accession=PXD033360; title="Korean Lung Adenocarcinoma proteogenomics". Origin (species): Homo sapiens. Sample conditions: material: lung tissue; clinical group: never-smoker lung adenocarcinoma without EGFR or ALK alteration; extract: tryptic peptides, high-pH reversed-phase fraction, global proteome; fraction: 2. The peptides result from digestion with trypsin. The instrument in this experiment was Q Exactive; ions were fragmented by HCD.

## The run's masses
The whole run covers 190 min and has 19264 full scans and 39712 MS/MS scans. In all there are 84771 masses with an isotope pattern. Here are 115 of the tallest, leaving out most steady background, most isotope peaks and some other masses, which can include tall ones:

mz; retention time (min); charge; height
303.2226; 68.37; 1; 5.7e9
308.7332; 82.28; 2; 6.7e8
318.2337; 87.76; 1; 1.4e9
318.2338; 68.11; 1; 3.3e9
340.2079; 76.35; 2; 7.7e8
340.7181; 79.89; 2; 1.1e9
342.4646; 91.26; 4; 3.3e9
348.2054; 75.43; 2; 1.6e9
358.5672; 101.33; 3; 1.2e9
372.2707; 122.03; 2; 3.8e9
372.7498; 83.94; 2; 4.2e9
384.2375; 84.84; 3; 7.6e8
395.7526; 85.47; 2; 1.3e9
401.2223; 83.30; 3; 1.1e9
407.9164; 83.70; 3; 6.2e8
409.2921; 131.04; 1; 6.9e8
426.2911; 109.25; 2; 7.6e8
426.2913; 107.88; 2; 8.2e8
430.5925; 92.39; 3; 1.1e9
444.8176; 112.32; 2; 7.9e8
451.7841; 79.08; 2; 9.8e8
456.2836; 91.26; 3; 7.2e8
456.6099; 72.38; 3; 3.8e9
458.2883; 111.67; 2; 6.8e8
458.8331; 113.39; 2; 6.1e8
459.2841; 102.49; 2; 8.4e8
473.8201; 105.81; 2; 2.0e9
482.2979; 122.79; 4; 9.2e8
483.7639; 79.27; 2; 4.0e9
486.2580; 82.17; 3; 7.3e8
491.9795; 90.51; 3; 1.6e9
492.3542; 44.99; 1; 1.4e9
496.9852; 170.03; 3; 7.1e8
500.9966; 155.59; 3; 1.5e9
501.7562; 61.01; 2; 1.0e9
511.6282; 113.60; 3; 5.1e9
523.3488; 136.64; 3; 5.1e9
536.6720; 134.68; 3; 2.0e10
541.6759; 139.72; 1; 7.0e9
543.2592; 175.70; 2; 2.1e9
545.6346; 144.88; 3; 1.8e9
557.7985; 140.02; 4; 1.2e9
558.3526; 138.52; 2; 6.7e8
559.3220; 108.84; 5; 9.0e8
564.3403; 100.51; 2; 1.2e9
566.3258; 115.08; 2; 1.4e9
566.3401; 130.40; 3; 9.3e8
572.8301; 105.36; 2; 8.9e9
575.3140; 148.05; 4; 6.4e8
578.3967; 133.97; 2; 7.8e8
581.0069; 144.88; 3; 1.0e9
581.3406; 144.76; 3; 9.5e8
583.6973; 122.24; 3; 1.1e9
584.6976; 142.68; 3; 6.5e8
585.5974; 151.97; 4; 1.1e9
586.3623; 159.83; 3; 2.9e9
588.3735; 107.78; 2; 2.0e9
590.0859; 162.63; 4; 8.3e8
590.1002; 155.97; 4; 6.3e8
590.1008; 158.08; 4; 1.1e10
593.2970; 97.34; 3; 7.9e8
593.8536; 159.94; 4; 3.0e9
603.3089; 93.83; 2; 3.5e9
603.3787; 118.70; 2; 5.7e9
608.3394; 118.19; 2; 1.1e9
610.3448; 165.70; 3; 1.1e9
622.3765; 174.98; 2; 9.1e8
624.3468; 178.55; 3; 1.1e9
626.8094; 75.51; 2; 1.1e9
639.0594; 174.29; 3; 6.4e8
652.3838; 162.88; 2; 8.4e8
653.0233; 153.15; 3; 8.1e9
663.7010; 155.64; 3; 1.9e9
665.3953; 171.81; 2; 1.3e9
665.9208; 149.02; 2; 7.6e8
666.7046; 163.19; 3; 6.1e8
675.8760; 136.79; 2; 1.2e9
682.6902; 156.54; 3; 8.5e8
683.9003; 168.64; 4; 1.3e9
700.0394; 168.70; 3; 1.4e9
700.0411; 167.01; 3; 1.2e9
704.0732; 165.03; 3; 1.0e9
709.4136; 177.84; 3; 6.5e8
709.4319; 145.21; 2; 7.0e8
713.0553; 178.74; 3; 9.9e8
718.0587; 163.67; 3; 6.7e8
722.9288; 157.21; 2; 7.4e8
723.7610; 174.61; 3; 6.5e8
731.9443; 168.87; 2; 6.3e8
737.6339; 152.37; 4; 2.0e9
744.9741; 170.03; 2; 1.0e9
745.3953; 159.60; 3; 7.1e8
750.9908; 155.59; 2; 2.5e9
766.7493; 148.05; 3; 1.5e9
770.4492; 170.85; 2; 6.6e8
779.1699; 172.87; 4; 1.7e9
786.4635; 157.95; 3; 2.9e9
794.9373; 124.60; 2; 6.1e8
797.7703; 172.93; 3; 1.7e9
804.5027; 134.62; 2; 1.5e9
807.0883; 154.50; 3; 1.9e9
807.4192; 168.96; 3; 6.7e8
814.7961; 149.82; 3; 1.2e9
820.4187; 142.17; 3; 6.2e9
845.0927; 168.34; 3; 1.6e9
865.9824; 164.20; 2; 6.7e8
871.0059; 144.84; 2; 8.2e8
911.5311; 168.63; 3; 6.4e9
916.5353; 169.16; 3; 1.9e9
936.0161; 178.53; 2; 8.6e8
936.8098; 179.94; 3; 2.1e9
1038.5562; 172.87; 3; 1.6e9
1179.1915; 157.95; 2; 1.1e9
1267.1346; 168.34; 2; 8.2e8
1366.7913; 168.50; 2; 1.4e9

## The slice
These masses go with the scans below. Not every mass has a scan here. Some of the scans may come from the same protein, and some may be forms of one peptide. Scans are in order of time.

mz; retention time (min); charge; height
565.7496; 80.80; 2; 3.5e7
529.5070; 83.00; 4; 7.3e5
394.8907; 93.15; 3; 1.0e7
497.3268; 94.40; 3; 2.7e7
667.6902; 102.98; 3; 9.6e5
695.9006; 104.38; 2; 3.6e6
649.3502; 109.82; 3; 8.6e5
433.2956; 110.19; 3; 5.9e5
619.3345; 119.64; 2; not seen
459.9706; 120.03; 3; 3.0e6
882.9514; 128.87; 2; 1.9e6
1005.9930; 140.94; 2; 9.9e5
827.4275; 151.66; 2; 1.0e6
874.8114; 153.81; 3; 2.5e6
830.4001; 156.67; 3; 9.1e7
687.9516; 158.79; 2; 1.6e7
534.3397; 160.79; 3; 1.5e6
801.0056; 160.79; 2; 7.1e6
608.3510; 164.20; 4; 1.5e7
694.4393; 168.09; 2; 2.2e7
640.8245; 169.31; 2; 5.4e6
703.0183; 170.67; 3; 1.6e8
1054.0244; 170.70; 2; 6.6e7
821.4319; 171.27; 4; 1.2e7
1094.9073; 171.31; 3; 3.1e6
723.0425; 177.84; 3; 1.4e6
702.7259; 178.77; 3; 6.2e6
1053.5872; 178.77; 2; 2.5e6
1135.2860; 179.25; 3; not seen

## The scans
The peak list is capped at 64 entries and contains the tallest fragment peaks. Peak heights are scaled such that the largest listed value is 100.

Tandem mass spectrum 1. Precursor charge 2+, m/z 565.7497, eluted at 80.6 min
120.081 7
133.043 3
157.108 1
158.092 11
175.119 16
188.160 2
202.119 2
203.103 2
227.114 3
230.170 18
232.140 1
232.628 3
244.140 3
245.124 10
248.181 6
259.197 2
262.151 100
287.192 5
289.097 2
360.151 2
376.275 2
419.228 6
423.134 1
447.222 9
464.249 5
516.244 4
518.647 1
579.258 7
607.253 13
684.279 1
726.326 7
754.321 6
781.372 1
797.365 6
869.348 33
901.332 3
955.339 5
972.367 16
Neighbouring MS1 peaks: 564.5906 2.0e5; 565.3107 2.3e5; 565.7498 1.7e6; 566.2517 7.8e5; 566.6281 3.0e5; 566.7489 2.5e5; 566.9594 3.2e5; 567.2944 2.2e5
Peptide candidates:
1. [TMT6plex]-GC[Carbamidomethyl]C[Carbamidomethyl]FDSR	99%
Source protein: Trefoil factor 3 (TFF3, Q07654)
Fragment annotation: y1 175.119 | y2 262.151 | y5 684.279 | b1 287.192 | b2 447.222 | b3 607.253 | b4 754.321 | b5 869.348 | y1-H2O 157.108 | y1-NH3 158.092 | y2-H2O 244.140 | y2-NH3 245.124 | y3-NH3 360.151 | a1 259.197 | a2 419.228 | a3 579.258 | a4 726.326 | int(C[Carbamidomethyl]FD) 423.134 | imm F 120.081 | imm C(cam) 133.043 | tag ion 230.170

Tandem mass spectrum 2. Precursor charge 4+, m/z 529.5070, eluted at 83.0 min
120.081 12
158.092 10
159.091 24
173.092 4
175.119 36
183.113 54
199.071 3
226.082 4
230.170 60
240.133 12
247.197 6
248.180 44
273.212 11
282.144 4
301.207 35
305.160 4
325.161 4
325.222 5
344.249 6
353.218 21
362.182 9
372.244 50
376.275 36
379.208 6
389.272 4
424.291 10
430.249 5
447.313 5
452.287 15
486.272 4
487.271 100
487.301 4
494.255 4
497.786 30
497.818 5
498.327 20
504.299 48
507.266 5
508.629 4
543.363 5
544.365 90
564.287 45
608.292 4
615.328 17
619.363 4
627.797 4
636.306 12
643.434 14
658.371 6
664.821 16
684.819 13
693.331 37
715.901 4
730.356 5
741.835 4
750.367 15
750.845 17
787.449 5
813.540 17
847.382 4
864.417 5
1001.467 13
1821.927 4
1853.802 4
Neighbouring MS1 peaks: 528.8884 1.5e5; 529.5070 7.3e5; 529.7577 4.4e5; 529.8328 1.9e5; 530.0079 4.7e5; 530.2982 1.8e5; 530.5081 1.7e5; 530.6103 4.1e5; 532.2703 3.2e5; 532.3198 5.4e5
Peptide candidates:
1. [TMT6plex]-AADQN[Deamidated]GGGGRHNWGQGFR	90%
Source protein: Derlin-1 (DERL1, Q9BUN8)
Fragment annotation: y1 175.119 | y3 379.208 | y4 507.266 | y5 564.287 | y6 750.367 | y7 864.417 | y8 1001.467 | y11²⁺ 636.306 | y12²⁺ 664.821 | y13²⁺ 693.331 | y14²⁺ 750.845 | b1 301.207 | b2 372.244 | b3 487.271 | b4 615.328 | b5 730.356 | y1-NH3 158.092 | y2-NH3 305.160 | y3-NH3 362.182 | y7-NH3 847.382 | y11-NH3²⁺ 627.797 | y13-NH3²⁺ 684.819 | a1 273.212 | a2 344.249 | imm F 120.081 | imm W 159.091 | tag ion 230.170

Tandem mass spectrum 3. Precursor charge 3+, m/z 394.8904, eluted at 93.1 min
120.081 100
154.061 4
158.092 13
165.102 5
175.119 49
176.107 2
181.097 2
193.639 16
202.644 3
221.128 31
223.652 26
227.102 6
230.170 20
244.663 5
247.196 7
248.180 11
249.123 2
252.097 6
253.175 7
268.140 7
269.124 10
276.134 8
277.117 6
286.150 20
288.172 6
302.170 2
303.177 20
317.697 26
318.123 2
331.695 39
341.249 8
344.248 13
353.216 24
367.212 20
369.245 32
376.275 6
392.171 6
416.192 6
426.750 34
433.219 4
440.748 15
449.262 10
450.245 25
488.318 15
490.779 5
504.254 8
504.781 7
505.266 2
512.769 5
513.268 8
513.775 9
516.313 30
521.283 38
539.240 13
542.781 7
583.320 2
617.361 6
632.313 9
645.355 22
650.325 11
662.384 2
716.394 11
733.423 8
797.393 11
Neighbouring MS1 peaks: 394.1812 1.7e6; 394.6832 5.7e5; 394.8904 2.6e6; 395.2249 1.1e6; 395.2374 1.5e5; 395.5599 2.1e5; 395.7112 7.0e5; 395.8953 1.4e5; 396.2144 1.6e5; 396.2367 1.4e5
Peptide candidates:
1. [TMT6plex]-RFEAFQR	99%
Source protein: Nesprin-2 (SYNE2, Q8WXH0)
Fragment annotation: y1 175.119 | y2 303.177 | y3 450.245 | y4 521.283 | y5 650.325 | y6 797.393 | b1²⁺ 193.639 | b3 662.384 | b3²⁺ 331.695 | b4 733.423 | b4²⁺ 367.212 | b5²⁺ 440.748 | b6²⁺ 504.781 | y1-NH3 158.092 | y2-NH3 286.150 | y3-NH3 433.219 | y4-NH3 504.254 | y5-H2O 632.313 | b2-NH3 516.313 | b3-NH3 645.355 | b4-NH3 716.394 | int(FE-CO) 249.123 | int(FQ) 276.134 | int(FE) 277.117 | imm F 120.081 | tag ion 230.170

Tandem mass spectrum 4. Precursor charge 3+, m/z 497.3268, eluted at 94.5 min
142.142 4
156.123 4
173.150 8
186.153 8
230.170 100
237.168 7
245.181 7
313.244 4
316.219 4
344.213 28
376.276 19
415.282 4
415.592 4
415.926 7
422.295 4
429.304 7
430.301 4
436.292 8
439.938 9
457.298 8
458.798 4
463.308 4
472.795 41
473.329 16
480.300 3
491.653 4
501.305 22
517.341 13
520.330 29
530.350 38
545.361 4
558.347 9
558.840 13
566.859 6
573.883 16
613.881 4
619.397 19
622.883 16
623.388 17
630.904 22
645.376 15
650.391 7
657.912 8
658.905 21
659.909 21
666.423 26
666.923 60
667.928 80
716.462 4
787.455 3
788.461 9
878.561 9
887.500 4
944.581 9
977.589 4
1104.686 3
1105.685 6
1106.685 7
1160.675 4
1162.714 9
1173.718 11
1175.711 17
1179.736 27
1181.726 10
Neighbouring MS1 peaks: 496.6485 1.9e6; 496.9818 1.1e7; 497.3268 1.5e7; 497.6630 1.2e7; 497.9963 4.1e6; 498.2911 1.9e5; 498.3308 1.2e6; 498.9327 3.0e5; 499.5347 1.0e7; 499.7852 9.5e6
Peptide candidates:
1. [TMT6plex]-NLGK[TMT6plex]VGSK[TMT6plex]	99%
Source protein: Albumin (ALB, P02768)
Fragment annotation: y1 376.276 | y2 463.308 | y3 520.330 | y4 619.397 | y6²⁺ 517.341 | y7²⁺ 573.883 | b1 344.213 | b2 457.298 | b4²⁺ 436.292 | a1 316.219 | a2 429.304 | parent-NH3³⁺ 491.653 | tag ion 230.170

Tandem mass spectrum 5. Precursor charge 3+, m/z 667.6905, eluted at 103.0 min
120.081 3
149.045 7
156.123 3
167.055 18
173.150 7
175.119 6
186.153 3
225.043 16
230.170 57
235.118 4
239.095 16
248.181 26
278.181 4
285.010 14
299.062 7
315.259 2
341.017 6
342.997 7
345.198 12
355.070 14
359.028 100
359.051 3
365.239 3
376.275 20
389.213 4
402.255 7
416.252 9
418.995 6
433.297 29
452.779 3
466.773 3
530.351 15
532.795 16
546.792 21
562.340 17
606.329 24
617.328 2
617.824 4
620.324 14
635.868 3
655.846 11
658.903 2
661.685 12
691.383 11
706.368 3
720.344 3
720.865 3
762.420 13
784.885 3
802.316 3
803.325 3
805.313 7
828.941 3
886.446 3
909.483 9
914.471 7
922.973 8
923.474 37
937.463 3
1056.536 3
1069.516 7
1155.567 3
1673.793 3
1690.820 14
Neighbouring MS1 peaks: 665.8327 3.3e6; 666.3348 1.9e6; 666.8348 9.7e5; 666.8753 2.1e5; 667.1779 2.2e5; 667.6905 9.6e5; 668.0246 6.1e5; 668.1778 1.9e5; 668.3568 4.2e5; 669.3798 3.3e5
Peptide candidates:
1. [TMT6plex]-DK[TMT6plex]ETC[Carbamidomethyl]FAEEGK[TMT6plex]	99%
Source protein: Albumin (ALB, P02768)
Fragment annotation: y1 376.275 | y2 433.297 | y3 562.340 | y4 691.383 | y5 762.420 | y6 909.483 | y7 1069.516 | y10²⁺ 828.941 | b1 345.198 | b3²⁺ 416.252 | b4²⁺ 466.773 | b5²⁺ 546.792 | b6²⁺ 620.324 | b7²⁺ 655.846 | b9²⁺ 784.885 | parent-H2O³⁺ 661.685 | imm F 120.081 | tag ion 230.170

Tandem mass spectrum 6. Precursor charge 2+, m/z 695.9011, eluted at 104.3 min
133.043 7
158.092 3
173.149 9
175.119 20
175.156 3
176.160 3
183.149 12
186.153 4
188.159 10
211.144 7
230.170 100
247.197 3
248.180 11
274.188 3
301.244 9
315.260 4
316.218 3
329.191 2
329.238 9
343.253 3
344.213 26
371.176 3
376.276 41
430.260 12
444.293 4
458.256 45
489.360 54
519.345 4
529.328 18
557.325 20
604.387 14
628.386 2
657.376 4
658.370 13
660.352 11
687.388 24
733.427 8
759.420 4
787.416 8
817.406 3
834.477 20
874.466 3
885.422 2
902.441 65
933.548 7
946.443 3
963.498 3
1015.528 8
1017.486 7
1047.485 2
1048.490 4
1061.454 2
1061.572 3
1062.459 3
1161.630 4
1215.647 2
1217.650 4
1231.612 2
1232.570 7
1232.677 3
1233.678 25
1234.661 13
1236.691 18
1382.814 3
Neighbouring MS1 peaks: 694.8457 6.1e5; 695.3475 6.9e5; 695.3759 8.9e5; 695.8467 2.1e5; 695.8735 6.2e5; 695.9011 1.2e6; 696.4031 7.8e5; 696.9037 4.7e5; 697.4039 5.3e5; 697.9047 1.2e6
Peptide candidates:
1. [TMT6plex]-NNVTEDIK[TMT6plex]	99%
Source protein: Nesprin-2 (SYNE2, Q8WXH0)
Fragment annotation: y1 376.276 | y2 489.360 | y3 604.387 | y4 733.427 | y5 834.477 | y6 933.548 | b1 344.213 | b2 458.256 | b3 557.325 | b4 658.370 | b5 787.416 | b6 902.441 | b7 1015.528 | b6-NH3 885.422 | a1 316.218 | a2 430.260 | a3 529.328 | a5 759.420 | parent-NH3²⁺ 687.388 | tag ion 230.170

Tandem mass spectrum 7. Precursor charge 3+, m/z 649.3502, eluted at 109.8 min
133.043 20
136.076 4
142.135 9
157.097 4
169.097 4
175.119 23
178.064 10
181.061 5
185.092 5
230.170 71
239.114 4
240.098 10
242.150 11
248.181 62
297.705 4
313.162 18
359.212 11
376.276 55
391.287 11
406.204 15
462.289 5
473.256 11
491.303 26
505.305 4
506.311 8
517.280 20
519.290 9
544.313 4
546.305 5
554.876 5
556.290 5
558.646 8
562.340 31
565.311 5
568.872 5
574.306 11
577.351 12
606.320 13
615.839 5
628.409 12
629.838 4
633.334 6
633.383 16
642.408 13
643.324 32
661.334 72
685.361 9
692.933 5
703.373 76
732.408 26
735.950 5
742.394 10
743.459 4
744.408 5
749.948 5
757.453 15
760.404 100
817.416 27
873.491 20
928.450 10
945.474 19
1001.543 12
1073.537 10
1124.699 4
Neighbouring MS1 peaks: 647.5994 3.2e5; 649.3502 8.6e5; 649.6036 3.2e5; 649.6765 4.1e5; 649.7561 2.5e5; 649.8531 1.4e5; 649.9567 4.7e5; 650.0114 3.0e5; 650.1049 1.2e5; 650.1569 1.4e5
Peptide candidates:
1. [TMT6plex]-ENTSVLQQNPSLSGSR	90%
Source protein: Transcription initiation factor TFIID subunit 8 (TAF8, Q7Z7C8)
Fragment annotation: y1 175.119 | y4 406.204 | y5 519.290 | y6 606.320 | y7 703.373 | y8 817.416 | y9 945.474 | y10 1073.537 | b1 359.212 | b2 473.256 | b3 574.306 | b4 661.334 | b5 760.404 | b6 873.491 | b7 1001.543 | y7-H2O 685.361 | y9-NH3 928.450 | b3-H2O 556.290 | b4-H2O 643.324 | b5-H2O 742.394 | a3 546.305 | a5 732.408 | int(PS-CO) 157.097 | int(PS) 185.092 | int(LQ) 242.150 | tag ion 230.170

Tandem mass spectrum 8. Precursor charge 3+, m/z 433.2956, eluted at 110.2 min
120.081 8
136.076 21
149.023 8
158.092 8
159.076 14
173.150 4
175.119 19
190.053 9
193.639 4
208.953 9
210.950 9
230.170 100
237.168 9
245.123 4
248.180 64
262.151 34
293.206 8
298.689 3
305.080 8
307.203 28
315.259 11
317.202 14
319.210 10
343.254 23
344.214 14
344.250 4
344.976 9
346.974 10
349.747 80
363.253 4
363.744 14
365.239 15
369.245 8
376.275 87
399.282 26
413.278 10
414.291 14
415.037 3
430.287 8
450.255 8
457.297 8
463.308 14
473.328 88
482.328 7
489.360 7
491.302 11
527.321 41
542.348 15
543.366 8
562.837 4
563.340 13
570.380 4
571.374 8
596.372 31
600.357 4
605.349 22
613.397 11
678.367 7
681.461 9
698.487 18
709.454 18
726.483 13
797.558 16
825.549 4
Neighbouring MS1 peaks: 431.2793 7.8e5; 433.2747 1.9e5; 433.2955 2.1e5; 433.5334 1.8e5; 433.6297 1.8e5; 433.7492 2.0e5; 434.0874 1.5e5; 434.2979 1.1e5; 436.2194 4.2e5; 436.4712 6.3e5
Peptide candidates:
1. [TMT6plex]-RLNLVPK[TMT6plex]	90%
Source protein: Chromatin assembly factor 1 subunit A (CHAF1A, Q13111)
Fragment annotation: y1 376.275 | y2 473.328 | y2²⁺ 237.168 | b1²⁺ 193.639 | b3 613.397 | b3²⁺ 307.203 | b4 726.483 | b4²⁺ 363.744 | b5 825.549 | b5²⁺ 413.278 | b2-NH3 482.328 | b3-NH3 596.372 | b3-NH3²⁺ 298.689 | b4-NH3 709.454 | a4 698.487 | a5 797.558 | tag ion 230.170

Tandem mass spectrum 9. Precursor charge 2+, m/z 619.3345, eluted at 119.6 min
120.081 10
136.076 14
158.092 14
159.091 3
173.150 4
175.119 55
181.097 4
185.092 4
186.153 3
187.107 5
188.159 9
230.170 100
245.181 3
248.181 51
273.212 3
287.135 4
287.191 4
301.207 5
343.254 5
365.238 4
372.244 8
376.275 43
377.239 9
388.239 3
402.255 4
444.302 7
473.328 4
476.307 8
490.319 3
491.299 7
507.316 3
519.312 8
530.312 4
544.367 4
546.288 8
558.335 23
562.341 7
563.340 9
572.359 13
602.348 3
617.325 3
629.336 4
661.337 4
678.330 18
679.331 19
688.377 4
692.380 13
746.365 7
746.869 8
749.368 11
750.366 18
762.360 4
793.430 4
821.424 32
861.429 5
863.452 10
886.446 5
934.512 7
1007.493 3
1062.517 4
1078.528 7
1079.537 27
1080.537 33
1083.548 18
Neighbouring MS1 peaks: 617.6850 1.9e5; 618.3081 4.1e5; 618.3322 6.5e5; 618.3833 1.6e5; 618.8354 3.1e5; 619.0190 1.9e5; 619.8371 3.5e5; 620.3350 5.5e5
Peptide candidates:
1. [TMT6plex]-FVSEEIER	99%
Source protein: Nesprin-2 (SYNE2, Q8WXH0)
Fragment annotation: y1 175.119 | y4 546.288 | y6 762.360 | y7 861.429 | b1 377.239 | b2 476.307 | b3 563.340 | b4 692.380 | b5 821.424 | b6 934.512 | y1-NH3 158.092 | y2-NH3 287.135 | a5 793.430 | imm F 120.081 | tag ion 230.170

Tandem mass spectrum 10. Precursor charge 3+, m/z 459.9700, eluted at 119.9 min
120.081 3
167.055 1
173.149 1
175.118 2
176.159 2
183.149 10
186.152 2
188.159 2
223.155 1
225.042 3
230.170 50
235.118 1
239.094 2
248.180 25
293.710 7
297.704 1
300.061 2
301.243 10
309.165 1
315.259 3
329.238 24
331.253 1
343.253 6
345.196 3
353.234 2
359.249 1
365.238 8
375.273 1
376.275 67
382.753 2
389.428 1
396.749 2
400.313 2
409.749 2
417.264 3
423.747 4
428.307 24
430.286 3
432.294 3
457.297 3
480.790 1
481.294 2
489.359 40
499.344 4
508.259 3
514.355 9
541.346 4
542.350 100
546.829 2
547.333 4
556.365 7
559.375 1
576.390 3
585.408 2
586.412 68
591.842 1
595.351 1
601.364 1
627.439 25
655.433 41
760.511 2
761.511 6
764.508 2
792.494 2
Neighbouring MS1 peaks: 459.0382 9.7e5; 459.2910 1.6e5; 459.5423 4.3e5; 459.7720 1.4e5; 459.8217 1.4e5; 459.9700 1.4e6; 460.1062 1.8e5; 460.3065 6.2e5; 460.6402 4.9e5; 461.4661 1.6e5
Peptide candidates:
1. [TMT6plex]-VVNLHPLK[TMT6plex]	99%
Source protein: General transcription factor 3C polypeptide 1 (GTF3C1, Q12789)
Fragment annotation: y1 376.275 | y2 489.359 | y3 586.412 | y3²⁺ 293.710 | b1 329.238 | b2 428.307 | b3 542.350 | b4 655.433 | b5 792.494 | b5²⁺ 396.749 | y1-NH3 359.249 | a1 301.243 | a2 400.313 | a3 514.355 | a4 627.439 | int(HP) 235.118 | tag ion 230.170

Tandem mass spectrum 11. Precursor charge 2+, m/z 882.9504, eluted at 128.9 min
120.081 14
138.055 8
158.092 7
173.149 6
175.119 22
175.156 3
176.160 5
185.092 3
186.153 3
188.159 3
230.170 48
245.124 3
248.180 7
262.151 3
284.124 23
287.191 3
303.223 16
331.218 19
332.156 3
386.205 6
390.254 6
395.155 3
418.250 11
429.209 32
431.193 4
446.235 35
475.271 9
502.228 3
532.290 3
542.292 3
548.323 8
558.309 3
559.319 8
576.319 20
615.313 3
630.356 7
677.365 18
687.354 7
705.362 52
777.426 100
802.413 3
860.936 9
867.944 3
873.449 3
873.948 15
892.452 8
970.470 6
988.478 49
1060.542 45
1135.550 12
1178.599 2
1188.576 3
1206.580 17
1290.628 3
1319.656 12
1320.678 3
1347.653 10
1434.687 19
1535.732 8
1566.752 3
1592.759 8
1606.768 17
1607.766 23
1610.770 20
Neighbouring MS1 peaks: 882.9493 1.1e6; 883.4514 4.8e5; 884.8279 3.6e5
Peptide candidates:
1. [TMT6plex]-TSGTEPADFALPSSR	99%
Source protein: TP53-binding protein 1 (TP53BP1, Q12888)
Fragment annotation: y1 175.119 | y2 262.151 | y4 446.235 | y5 559.319 | y6 630.356 | y7 777.426 | y8 892.452 | y10 1060.542 | y12 1290.628 | y13 1347.653 | y14 1434.687 | b1 331.218 | b2 418.250 | b3 475.271 | b4 576.319 | b5 705.362 | b6 802.413 | b7 873.449 | b8 988.478 | b9 1135.550 | b10 1206.580 | b11 1319.656 | y1-NH3 158.092 | y2-NH3 245.124 | y3-NH3 332.156 | y4-NH3 429.209 | y5-NH3 542.292 | b4-H2O 558.309 | b5-H2O 687.354 | b8-H2O 970.470 | b10-H2O 1188.576 | a1 303.223 | a2 390.254 | a4 548.323 | a5 677.365 | parent-H2O²⁺ 873.948 | int(PS) 185.092 | int(PAD) 284.124 | int(PADF) 431.193 | int(PADFA) 502.228 | int(PADFAL) 615.313 | imm F 120.081 | tag ion 230.170

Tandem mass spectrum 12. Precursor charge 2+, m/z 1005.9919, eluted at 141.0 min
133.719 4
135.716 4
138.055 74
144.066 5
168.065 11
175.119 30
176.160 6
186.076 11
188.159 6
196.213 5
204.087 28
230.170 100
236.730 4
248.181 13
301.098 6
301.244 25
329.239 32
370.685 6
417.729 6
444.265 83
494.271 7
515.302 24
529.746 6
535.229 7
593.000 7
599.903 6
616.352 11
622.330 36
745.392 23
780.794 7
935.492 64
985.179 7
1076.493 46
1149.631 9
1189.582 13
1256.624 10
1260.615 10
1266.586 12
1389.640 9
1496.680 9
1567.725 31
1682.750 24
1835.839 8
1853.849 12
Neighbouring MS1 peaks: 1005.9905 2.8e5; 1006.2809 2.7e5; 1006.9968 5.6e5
Peptide candidates:
1. [TMT6plex]-VDATEESDLAQ[Deamidated]QYGVR	95%
Source protein: Protein disulfide-isomerase (P4HB, P07237)
Fragment annotation: y1 175.119 | y4 494.271 | y5 622.330 | y8 935.492 | y11 1266.586 | y13 1496.680 | y14 1567.725 | y15 1682.750 | b1 329.239 | b2 444.265 | b3 515.302 | b4 616.352 | b5 745.392 | b8 1076.493 | b9 1189.582 | b10 1260.615 | a1 301.244 | tag ion 230.170

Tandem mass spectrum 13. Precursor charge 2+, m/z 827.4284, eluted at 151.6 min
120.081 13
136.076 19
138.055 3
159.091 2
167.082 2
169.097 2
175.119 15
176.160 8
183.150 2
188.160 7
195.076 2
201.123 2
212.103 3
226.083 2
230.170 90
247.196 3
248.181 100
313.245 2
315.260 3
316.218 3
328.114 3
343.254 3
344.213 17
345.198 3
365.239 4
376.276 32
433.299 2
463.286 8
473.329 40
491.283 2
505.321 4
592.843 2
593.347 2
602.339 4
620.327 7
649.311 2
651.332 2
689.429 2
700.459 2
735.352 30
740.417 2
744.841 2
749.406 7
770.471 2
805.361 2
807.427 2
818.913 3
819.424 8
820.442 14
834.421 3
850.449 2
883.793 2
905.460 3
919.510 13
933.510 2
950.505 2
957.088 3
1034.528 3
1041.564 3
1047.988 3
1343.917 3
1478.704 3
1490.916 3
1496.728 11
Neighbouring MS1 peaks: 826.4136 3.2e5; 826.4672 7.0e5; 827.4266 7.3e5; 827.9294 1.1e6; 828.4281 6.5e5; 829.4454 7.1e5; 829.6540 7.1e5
Peptide candidates:
1. [TMT6plex]-NFEDVAFD[Dehydrated]EK[TMT6plex]	85%
Source protein: Protein disulfide-isomerase (P4HB, P07237)
Fragment annotation: y1 376.276 | y2 505.321 | y3 602.339 | y4 749.406 | y5 820.442 | y6 919.510 | y7 1034.528 | b1 344.213 | b2 491.283 | b3 620.327 | b4 735.352 | b5 834.421 | b6 905.460 | a1 316.218 | a2 463.286 | parent-NH3²⁺ 818.913 | imm F 120.081 | tag ion 230.170

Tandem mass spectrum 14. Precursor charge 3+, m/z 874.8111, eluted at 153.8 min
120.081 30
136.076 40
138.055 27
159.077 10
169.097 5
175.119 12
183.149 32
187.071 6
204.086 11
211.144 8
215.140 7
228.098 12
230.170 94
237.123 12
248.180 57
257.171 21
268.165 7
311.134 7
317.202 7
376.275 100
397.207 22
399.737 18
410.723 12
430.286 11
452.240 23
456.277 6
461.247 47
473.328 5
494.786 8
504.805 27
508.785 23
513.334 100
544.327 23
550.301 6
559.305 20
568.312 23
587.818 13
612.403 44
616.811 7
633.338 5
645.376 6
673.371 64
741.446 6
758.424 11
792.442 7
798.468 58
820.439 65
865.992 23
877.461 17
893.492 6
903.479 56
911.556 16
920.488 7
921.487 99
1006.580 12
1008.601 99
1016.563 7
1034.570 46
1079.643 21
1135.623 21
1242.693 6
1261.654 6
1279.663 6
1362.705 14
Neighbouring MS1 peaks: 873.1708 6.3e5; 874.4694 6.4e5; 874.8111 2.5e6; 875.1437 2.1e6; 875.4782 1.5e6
Peptide candidates:
1. [TMT6plex]-SLNEFTITGSTYAPIGEVHK[TMT6plex]	99%
Source protein: Sarcoplasmic/endoplasmic reticulum calcium ATPase 2 (ATP2A2, P16615)
Fragment annotation: y1 376.275 | y2 513.334 | y2²⁺ 257.171 | y3 612.403 | y4 741.446 | y5 798.468 | y5²⁺ 399.737 | y6 911.556 | y6²⁺ 456.277 | y7 1008.601 | y7²⁺ 504.805 | y8 1079.643 | y9 1242.693 | b1 317.202 | b2 430.286 | b3 544.327 | b4 673.371 | b5 820.439 | b6 921.487 | b7 1034.570 | b8 1135.623 | b10 1279.663 | b6-H2O 903.479 | b7-H2O 1016.563 | b10-H2O 1261.654 | b11-H2O 1362.705 | a4 645.376 | a5 792.442 | a6 893.492 | a7 1006.580 | int(TG) 159.077 | int(AP) 169.097 | int(PI-CO) 183.149 | int(GE) 187.071 | int(PI) 211.144 | int(TI) 215.140 | int(PIG) 268.165 | int(PIGE) 397.207 | int(PIGEVH) 633.338 | imm F 120.081 | imm Y 136.076 | tag ion 230.170

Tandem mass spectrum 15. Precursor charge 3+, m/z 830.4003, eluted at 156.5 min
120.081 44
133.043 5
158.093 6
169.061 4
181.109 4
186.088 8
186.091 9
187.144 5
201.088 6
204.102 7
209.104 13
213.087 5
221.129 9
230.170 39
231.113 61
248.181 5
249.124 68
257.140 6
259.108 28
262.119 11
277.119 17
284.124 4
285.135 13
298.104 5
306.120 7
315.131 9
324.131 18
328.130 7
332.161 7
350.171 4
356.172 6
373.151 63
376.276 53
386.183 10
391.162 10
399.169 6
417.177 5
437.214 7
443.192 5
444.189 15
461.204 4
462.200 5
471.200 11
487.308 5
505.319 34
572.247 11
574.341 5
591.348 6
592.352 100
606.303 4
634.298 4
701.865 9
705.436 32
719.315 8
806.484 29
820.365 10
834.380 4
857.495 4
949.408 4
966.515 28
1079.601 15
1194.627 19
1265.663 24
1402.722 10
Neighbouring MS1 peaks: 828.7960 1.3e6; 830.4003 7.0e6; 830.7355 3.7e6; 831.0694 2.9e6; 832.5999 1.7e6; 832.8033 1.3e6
Peptide candidates:
1. EFNAETFTFHADIC[Carbamidomethyl]TLSEK[TMT6plex]	99%
Source protein: Albumin (ALB, P02768)
Fragment annotation: y1 376.276 | y2 505.319 | y3 592.352 | y4 705.436 | y5 806.484 | y6 966.515 | y7 1079.601 | y8 1194.627 | y9 1265.663 | y10 1402.722 | y10²⁺ 701.865 | b2 277.119 | b3 391.162 | b4 462.200 | y2-H2O 487.308 | y3-H2O 574.341 | b2-H2O 259.108 | b3-H2O 373.151 | b4-H2O 444.189 | a2 249.124 | int(NA-CO) 158.093 | int(HA-CO) 181.109 | int(NA) 186.088 | int(AE) 201.088 | int(HA) 209.104 | int(FH-CO) 257.140 | int(FN) 262.119 | int(FH) 285.135 | int(NAE) 315.131 | int(HAD) 324.131 | int(TFT-H2O) 332.161 | int(TFT) 350.171 | int(FHA) 356.172 | int(TFH) 386.183 | int(HADI) 437.214 | int(FHAD) 471.200 | imm F 120.081 | imm C(cam) 133.043 | tag ion 230.170

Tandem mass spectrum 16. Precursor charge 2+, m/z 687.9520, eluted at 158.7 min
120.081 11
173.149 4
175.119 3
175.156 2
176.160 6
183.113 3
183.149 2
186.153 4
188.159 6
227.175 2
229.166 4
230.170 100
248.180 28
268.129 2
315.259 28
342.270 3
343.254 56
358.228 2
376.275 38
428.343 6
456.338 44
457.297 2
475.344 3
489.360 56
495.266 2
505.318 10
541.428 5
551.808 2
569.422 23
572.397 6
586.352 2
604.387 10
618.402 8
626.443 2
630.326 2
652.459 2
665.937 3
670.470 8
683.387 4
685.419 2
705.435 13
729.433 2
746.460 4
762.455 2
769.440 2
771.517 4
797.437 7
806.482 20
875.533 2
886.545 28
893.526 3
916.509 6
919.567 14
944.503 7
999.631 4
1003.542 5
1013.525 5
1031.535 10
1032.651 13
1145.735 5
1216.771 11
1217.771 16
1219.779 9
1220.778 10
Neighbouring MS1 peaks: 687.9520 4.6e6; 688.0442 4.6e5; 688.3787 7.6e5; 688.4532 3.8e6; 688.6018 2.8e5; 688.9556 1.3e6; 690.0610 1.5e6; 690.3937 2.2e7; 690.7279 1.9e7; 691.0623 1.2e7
Peptide candidates:
1. [TMT6plex]-LLLTTDLK[TMT6plex]	99%
Source protein: Nesprin-2 (SYNE2, Q8WXH0)
Fragment annotation: y1 376.275 | y2 489.360 | y3 604.387 | y4 705.435 | y5 806.482 | y6 919.567 | y7 1032.651 | b1 343.254 | b2 456.338 | b3 569.422 | b4 670.470 | b5 771.517 | b6 886.545 | b7 999.631 | b4-H2O 652.459 | a1 315.259 | a2 428.343 | a3 541.428 | int(LL) 227.175 | tag ion 230.170

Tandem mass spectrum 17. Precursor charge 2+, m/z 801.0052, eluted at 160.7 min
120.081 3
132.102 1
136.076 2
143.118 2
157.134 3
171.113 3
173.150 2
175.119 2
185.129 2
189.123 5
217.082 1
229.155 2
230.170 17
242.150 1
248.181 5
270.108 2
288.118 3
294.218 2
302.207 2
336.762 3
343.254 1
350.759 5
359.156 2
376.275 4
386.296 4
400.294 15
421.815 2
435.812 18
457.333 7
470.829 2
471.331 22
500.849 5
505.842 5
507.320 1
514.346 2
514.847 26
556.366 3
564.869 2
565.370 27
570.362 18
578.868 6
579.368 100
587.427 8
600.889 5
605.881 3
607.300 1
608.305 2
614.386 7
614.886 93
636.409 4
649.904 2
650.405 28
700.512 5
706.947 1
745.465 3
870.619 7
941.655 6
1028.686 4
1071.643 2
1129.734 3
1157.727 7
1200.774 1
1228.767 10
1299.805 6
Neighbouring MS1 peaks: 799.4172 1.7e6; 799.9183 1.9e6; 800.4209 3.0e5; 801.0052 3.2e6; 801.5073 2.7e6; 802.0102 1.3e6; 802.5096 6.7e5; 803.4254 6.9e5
Peptide candidates:
1. [TMT6plex]-K[TMT6plex]LVAASQ[Deamidated]AALGL	99%
Source protein: Albumin (ALB, P02768)
Fragment annotation: y1 132.102 | y2 189.123 | y3 302.207 | b1 587.427 | b2 700.512 | b4 870.619 | b5 941.655 | b6 1028.686 | b6²⁺ 514.847 | b7 1157.727 | b7²⁺ 579.368 | b8 1228.767 | b8²⁺ 614.886 | b9 1299.805 | b9²⁺ 650.405 | b10²⁺ 706.947 | y2-H2O 171.113 | b6-H2O²⁺ 505.842 | b7-H2O²⁺ 570.362 | b8-H2O²⁺ 605.881 | a7 1129.734 | a8 1200.774 | int(AL-CO) 157.134 | int(AL) 185.129 | int(SQ[Deamidated]) 217.082 | int(VAA) 242.150 | int(ASQ[Deamidated]-H2O) 270.108 | int(ASQ[Deamidated]) 288.118 | int(AASQ[Deamidated]) 359.156 | tag ion 230.170

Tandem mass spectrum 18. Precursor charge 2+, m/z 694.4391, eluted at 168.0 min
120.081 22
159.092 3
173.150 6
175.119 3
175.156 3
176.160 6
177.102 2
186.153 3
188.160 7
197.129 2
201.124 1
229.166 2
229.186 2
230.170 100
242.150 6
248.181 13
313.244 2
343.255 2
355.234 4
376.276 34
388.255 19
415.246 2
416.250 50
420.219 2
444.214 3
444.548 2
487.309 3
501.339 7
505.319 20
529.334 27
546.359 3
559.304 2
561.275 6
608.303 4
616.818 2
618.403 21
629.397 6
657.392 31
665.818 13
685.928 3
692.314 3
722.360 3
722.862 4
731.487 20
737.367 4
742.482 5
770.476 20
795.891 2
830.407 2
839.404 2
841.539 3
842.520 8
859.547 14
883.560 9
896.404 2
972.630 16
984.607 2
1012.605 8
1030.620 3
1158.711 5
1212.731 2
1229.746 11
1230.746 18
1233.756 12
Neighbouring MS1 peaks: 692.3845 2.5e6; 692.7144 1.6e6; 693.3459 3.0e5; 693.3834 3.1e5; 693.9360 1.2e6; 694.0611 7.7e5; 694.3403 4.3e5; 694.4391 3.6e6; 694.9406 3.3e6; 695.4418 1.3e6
Peptide candidates:
1. [TMT6plex]-WIQLLEK[TMT6plex]	99%
Source protein: Nesprin-2 (SYNE2, Q8WXH0)
Fragment annotation: y1 376.276 | y2 505.319 | y3 618.403 | y4 731.487 | y5 859.547 | y6 972.630 | b1 416.250 | b2 529.334 | b3 657.392 | b4 770.476 | b5 883.560 | b6 1012.605 | y2-H2O 487.309 | y5-H2O 841.539 | y5-NH3 842.520 | a1 388.255 | a2 501.339 | a3 629.397 | a4 742.482 | a6 984.607 | parent-NH3²⁺ 685.928 | int(IQ) 242.150 | int(IQL) 355.234 | imm W 159.092 | tag ion 230.170

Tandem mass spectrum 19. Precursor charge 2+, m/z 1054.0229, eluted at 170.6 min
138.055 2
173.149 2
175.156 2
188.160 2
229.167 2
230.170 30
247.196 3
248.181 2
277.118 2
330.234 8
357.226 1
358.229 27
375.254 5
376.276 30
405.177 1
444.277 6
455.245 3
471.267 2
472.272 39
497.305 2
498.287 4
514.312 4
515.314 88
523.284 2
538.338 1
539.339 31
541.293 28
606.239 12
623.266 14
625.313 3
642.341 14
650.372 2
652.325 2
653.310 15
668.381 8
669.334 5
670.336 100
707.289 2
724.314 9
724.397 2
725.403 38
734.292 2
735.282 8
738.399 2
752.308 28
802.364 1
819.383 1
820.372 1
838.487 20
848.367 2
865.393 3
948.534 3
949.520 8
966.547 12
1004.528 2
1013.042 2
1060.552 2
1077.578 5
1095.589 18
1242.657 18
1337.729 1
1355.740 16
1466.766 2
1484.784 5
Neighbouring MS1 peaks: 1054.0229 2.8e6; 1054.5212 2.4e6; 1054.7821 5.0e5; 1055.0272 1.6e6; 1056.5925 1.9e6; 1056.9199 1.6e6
Peptide candidates:
1. [TMT6plex]-QNC[Trioxidation]ELFEQLGEYK[TMT6plex]	90%
Source protein: Albumin (ALB, P02768)
Fragment annotation: y1 376.276 | y2 539.339 | y3 668.381 | y4 725.403 | y5 838.487 | y6 966.547 | y7 1095.589 | y8 1242.657 | y9 1355.740 | y10 1484.784 | b1 358.229 | b2 472.272 | b3 623.266 | b4 752.308 | b5 865.393 | y3-H2O 650.372 | y6-H2O 948.534 | y6-NH3 949.520 | y7-H2O 1077.578 | y9-H2O 1337.729 | y10-H2O 1466.766 | b2-NH3 455.245 | b3-NH3 606.239 | b4-H2O 734.292 | b4-NH3 735.282 | b5-NH3 848.367 | a1 330.234 | a2 444.277 | a4 724.314 | int(FE) 277.118 | int(FEQ) 405.177 | tag ion 230.170

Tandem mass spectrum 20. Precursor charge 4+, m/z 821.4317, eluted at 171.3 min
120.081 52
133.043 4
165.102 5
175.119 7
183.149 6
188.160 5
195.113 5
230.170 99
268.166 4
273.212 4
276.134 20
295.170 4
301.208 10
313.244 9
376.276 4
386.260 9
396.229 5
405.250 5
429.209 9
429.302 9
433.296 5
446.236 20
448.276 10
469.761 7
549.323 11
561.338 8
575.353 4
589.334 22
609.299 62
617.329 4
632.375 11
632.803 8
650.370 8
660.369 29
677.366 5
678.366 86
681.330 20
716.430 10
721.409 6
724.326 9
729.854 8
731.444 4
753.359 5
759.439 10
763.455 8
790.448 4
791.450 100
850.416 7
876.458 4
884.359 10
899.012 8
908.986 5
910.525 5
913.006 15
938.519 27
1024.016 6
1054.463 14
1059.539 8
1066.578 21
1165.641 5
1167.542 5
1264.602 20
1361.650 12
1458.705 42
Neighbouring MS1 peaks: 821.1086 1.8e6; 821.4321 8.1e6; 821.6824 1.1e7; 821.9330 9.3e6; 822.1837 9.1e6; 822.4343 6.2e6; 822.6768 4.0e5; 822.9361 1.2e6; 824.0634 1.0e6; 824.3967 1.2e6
Peptide candidates:
1. [TMT6plex]-AFTELFQVAC[Carbamidomethyl]AK[TMT6plex]PPPLGLC[Carbamidomethyl]DYPSSR	99%
Source protein: Tubulin--tyrosine ligase-like protein 12 (TTLL12, Q14166)
Fragment annotation: y1 175.119 | y4 446.236 | y5 609.299 | y6 724.326 | y7 884.359 | y9 1054.463 | y10 1167.542 | y11 1264.602 | y11²⁺ 632.803 | y12 1361.650 | y12²⁺ 681.330 | y13 1458.705 | y13²⁺ 729.854 | y16²⁺ 1024.016 | y17²⁺ 1059.539 | b1 301.208 | b2 448.276 | b3 549.323 | b4 678.366 | b5 791.450 | b6 938.519 | b7 1066.578 | b8 1165.641 | b12²⁺ 913.006 | y4-NH3 429.209 | a1 273.212 | a4 650.370 | a5 763.455 | a6 910.525 | int(PP) 195.113 | int(PLG) 268.166 | int(FQ) 276.134 | int(PPPL) 405.250 | int(AK[TMT6plex]) 429.302 | int(PPPLGL) 575.353 | int(C[Carbamidomethyl]AK[TMT6plex]) 589.334 | int(AC[Carbamidomethyl]AK[TMT6plex]) 660.369 | imm F 120.081 | imm C(cam) 133.043 | tag ion 230.170

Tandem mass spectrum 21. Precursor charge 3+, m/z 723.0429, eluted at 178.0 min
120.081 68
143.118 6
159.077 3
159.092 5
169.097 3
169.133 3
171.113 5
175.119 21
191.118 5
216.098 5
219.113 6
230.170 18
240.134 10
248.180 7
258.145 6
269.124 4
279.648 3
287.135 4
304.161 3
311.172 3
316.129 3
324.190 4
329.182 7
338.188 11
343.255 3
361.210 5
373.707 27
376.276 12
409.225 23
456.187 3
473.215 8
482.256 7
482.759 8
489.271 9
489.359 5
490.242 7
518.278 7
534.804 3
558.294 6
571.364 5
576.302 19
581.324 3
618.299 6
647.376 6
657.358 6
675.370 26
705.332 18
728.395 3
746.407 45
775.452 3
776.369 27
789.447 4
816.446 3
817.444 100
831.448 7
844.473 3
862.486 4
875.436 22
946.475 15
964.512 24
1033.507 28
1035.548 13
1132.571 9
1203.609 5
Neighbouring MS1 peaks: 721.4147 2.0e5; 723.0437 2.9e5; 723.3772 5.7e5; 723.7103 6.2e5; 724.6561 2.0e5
Peptide candidates:
1. [TMT6plex]-MQSVAAFAVSAVASQWER	99%
Source protein: Oxysterol-binding protein-related protein 2 (OSBPL2, Q9H1P3)
Fragment annotation: y1 175.119 | y2 304.161 | y3 490.242 | y4 618.299 | y5 705.332 | y6 776.369 | y7 875.436 | y8 946.475 | y9 1033.507 | y10 1132.571 | y11 1203.609 | b1 361.210 | b2 489.271 | b3 576.302 | b4 675.370 | b5 746.407 | b6 817.444 | b7 964.512 | b8 1035.548 | y2-NH3 287.135 | y3-NH3 473.215 | b3-H2O 558.294 | b4-H2O 657.358 | b5-H2O 728.395 | a4 647.376 | a6 789.447 | int(VA-CO) 143.118 | int(SA) 159.077 | int(VA) 171.113 | int(AF-CO) 191.118 | int(QS) 216.098 | int(AF) 219.113 | int(SVA-H2O) 240.134 | int(SVA) 258.145 | int(WE) 316.129 | int(SVAA) 329.182 | imm F 120.081 | imm W 159.092 | tag ion 230.170

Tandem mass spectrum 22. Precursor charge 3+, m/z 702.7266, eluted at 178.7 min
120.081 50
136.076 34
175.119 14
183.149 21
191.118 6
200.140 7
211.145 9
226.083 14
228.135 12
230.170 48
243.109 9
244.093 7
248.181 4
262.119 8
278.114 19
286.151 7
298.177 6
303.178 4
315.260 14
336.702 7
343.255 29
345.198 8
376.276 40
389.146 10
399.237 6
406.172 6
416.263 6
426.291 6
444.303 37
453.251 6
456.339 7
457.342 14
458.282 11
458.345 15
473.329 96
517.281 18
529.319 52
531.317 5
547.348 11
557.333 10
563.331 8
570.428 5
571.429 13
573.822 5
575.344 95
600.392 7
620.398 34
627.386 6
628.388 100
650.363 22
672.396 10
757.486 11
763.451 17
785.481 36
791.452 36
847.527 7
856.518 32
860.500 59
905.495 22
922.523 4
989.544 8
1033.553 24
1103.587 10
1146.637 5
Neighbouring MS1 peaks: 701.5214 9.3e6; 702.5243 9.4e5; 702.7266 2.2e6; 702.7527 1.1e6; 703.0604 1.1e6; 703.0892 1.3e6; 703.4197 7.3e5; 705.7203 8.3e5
Peptide candidates:
1. [TMT6plex]-ITMPIAFNEPLSFLQR	99%
Source protein: Oxysterol-binding protein-related protein 2 (OSBPL2, Q9H1P3)
Fragment annotation: y1 175.119 | y2 303.178 | y3 416.263 | y4 563.331 | y5 650.363 | y6 763.451 | y7 860.500 | y8 989.544 | y9 1103.587 | b1 343.255 | b2 444.303 | b3 575.344 | b4 672.396 | b5 785.481 | b6 856.518 | y2-NH3 286.151 | y3-NH3 399.237 | b2-H2O 426.291 | b3-H2O 557.333 | a1 315.260 | a3 547.348 | a5 757.486 | int(PLS) 298.177 | imm F 120.081 | tag ion 230.170
Likely also present: [TMT6plex]-DLAVYNQLLNIFPK[TMT6plex] (3+, m/z 702.75): y1 376.276 | b2 458.282 | y2 473.329 | b3 529.319 | y3 620.398 | b4 628.388 | b5 791.452 | y5 847.527 | b6 905.495 | b7 1033.553 | b8 1146.637

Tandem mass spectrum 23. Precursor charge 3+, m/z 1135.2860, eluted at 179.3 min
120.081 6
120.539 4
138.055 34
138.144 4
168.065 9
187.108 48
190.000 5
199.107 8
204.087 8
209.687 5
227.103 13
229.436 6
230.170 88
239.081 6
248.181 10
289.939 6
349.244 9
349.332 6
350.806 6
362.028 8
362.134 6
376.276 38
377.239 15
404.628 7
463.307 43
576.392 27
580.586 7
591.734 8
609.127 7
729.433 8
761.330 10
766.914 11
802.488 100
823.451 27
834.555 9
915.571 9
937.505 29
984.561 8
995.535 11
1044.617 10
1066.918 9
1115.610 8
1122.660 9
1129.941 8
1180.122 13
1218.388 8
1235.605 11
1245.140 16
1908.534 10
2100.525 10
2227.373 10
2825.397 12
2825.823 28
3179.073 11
Peptide candidates:
1. [TMT6plex]-FVSEEIEREAIILDN[Deamidated]LQEELPEISK[TMT6plex] via the M+1 peak	65%
2. [TMT6plex]-FVSEEIEREAIILDNLQ[Deamidated]EELPEISK[TMT6plex] via the M+1 peak	15%
3. [TMT6plex]-FVSEEIEREAIILDNLQEELPEISK[TMT6plex] via the M+2 peak	10%
The extra dalton could be deamidation or an isotope peak.
Source protein: Nesprin-2 (SYNE2, Q8WXH0)
Fragment annotation, taking the likeliest candidate: y1 376.276 | y2 463.307 | y3 576.392 | y5 802.488 | y6 915.571 | y7 1044.617 | b1 377.239 | b11²⁺ 766.914 | b12²⁺ 823.451 | b14²⁺ 937.505 | b17²⁺ 1115.610 | b18²⁺ 1180.122 | a1 349.244 | int(VS) 187.108 | int(PE-CO) 199.107 | int(PE) 227.103 | imm F 120.081 | tag ion 230.170

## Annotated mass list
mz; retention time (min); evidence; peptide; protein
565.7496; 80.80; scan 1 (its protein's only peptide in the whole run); [TMT6plex]-GC[Carbamidomethyl]C[Carbamidomethyl]FDSR; TFF3 (rests on one peptide)
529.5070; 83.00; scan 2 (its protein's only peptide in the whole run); [TMT6plex]-AADQN[Deamidated]GGGGRHNWGQGFR; DERL1 (rests on one peptide)
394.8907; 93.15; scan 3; [TMT6plex]-RFEAFQR; SYNE2
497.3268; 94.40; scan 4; [TMT6plex]-NLGK[TMT6plex]VGSK[TMT6plex]; ALB
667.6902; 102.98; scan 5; [TMT6plex]-DK[TMT6plex]ETC[Carbamidomethyl]FAEEGK[TMT6plex]; ALB
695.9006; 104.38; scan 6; [TMT6plex]-NNVTEDIK[TMT6plex]; SYNE2
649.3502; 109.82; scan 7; [TMT6plex]-ENTSVLQQNPSLSGSR; TAF8
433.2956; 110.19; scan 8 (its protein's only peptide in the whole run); [TMT6plex]-RLNLVPK[TMT6plex]; CHAF1A (rests on one peptide)
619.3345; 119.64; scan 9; [TMT6plex]-FVSEEIER; SYNE2
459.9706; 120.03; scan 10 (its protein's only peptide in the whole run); [TMT6plex]-VVNLHPLK[TMT6plex]; GTF3C1 (rests on one peptide)
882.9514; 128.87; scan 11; [TMT6plex]-TSGTEPADFALPSSR; TP53BP1
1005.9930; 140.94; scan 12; [TMT6plex]-VDATEESDLAQ[Deamidated]QYGVR; P4HB
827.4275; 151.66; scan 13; [TMT6plex]-NFEDVAFD[Dehydrated]EK[TMT6plex]; P4HB
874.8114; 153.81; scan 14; [TMT6plex]-SLNEFTITGSTYAPIGEVHK[TMT6plex]; ATP2A2
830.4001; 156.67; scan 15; EFNAETFTFHADIC[Carbamidomethyl]TLSEK[TMT6plex]; ALB
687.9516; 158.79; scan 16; [TMT6plex]-LLLTTDLK[TMT6plex]; SYNE2
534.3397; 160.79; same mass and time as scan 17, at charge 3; [TMT6plex]-K[TMT6plex]LVAASQ[Deamidated]AALGL; ALB
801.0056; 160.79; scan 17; [TMT6plex]-K[TMT6plex]LVAASQ[Deamidated]AALGL; ALB
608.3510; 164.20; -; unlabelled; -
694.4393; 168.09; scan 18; [TMT6plex]-WIQLLEK[TMT6plex]; SYNE2
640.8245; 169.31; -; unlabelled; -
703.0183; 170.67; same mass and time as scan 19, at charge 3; [TMT6plex]-QNC[Trioxidation]ELFEQLGEYK[TMT6plex]; ALB
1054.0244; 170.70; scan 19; [TMT6plex]-QNC[Trioxidation]ELFEQLGEYK[TMT6plex]; ALB
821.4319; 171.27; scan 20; [TMT6plex]-AFTELFQVAC[Carbamidomethyl]AK[TMT6plex]PPPLGLC[Carbamidomethyl]DYPSSR; TTLL12
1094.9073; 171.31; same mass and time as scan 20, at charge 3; [TMT6plex]-AFTELFQVAC[Carbamidomethyl]AK[TMT6plex]PPPLGLC[Carbamidomethyl]DYPSSR; TTLL12
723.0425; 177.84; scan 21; [TMT6plex]-MQSVAAFAVSAVASQWER; OSBPL2
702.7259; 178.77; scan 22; [TMT6plex]-ITMPIAFNEPLSFLQR; OSBPL2
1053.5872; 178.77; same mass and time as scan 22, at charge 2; [TMT6plex]-ITMPIAFNEPLSFLQR; OSBPL2
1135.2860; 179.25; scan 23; [TMT6plex]-FVSEEIEREAIILDN[Deamidated]LQEELPEISK[TMT6plex] via the M+1 peak (uncertain); SYNE2

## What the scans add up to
- Scans 3, 6, 9, 16, 18 and 23: 6 peptides of Nesprin-2 (SYNE2, Q8WXH0). These scans cover residues 905-912, 3473-3497, 5605-5611, 5768-5775 and 6178-6184 of its 6885 residues.
- Scans 4, 5, 15, 17 and 19: 5 peptides of Albumin (ALB, P02768). These scans cover residues 414-426, 453-460, 525-543 and 587-609 of its 609 residues.
- Scans 12 and 13: 2 peptides of Protein disulfide-isomerase (P4HB, P07237). These scans cover residues 82-97 and 376-385 of its 508 residues.
- Scans 21 and 22: 2 peptides of Oxysterol-binding protein-related protein 2 (OSBPL2, Q9H1P3). These scans cover residues 91-106 and 130-147 of its 480 residues.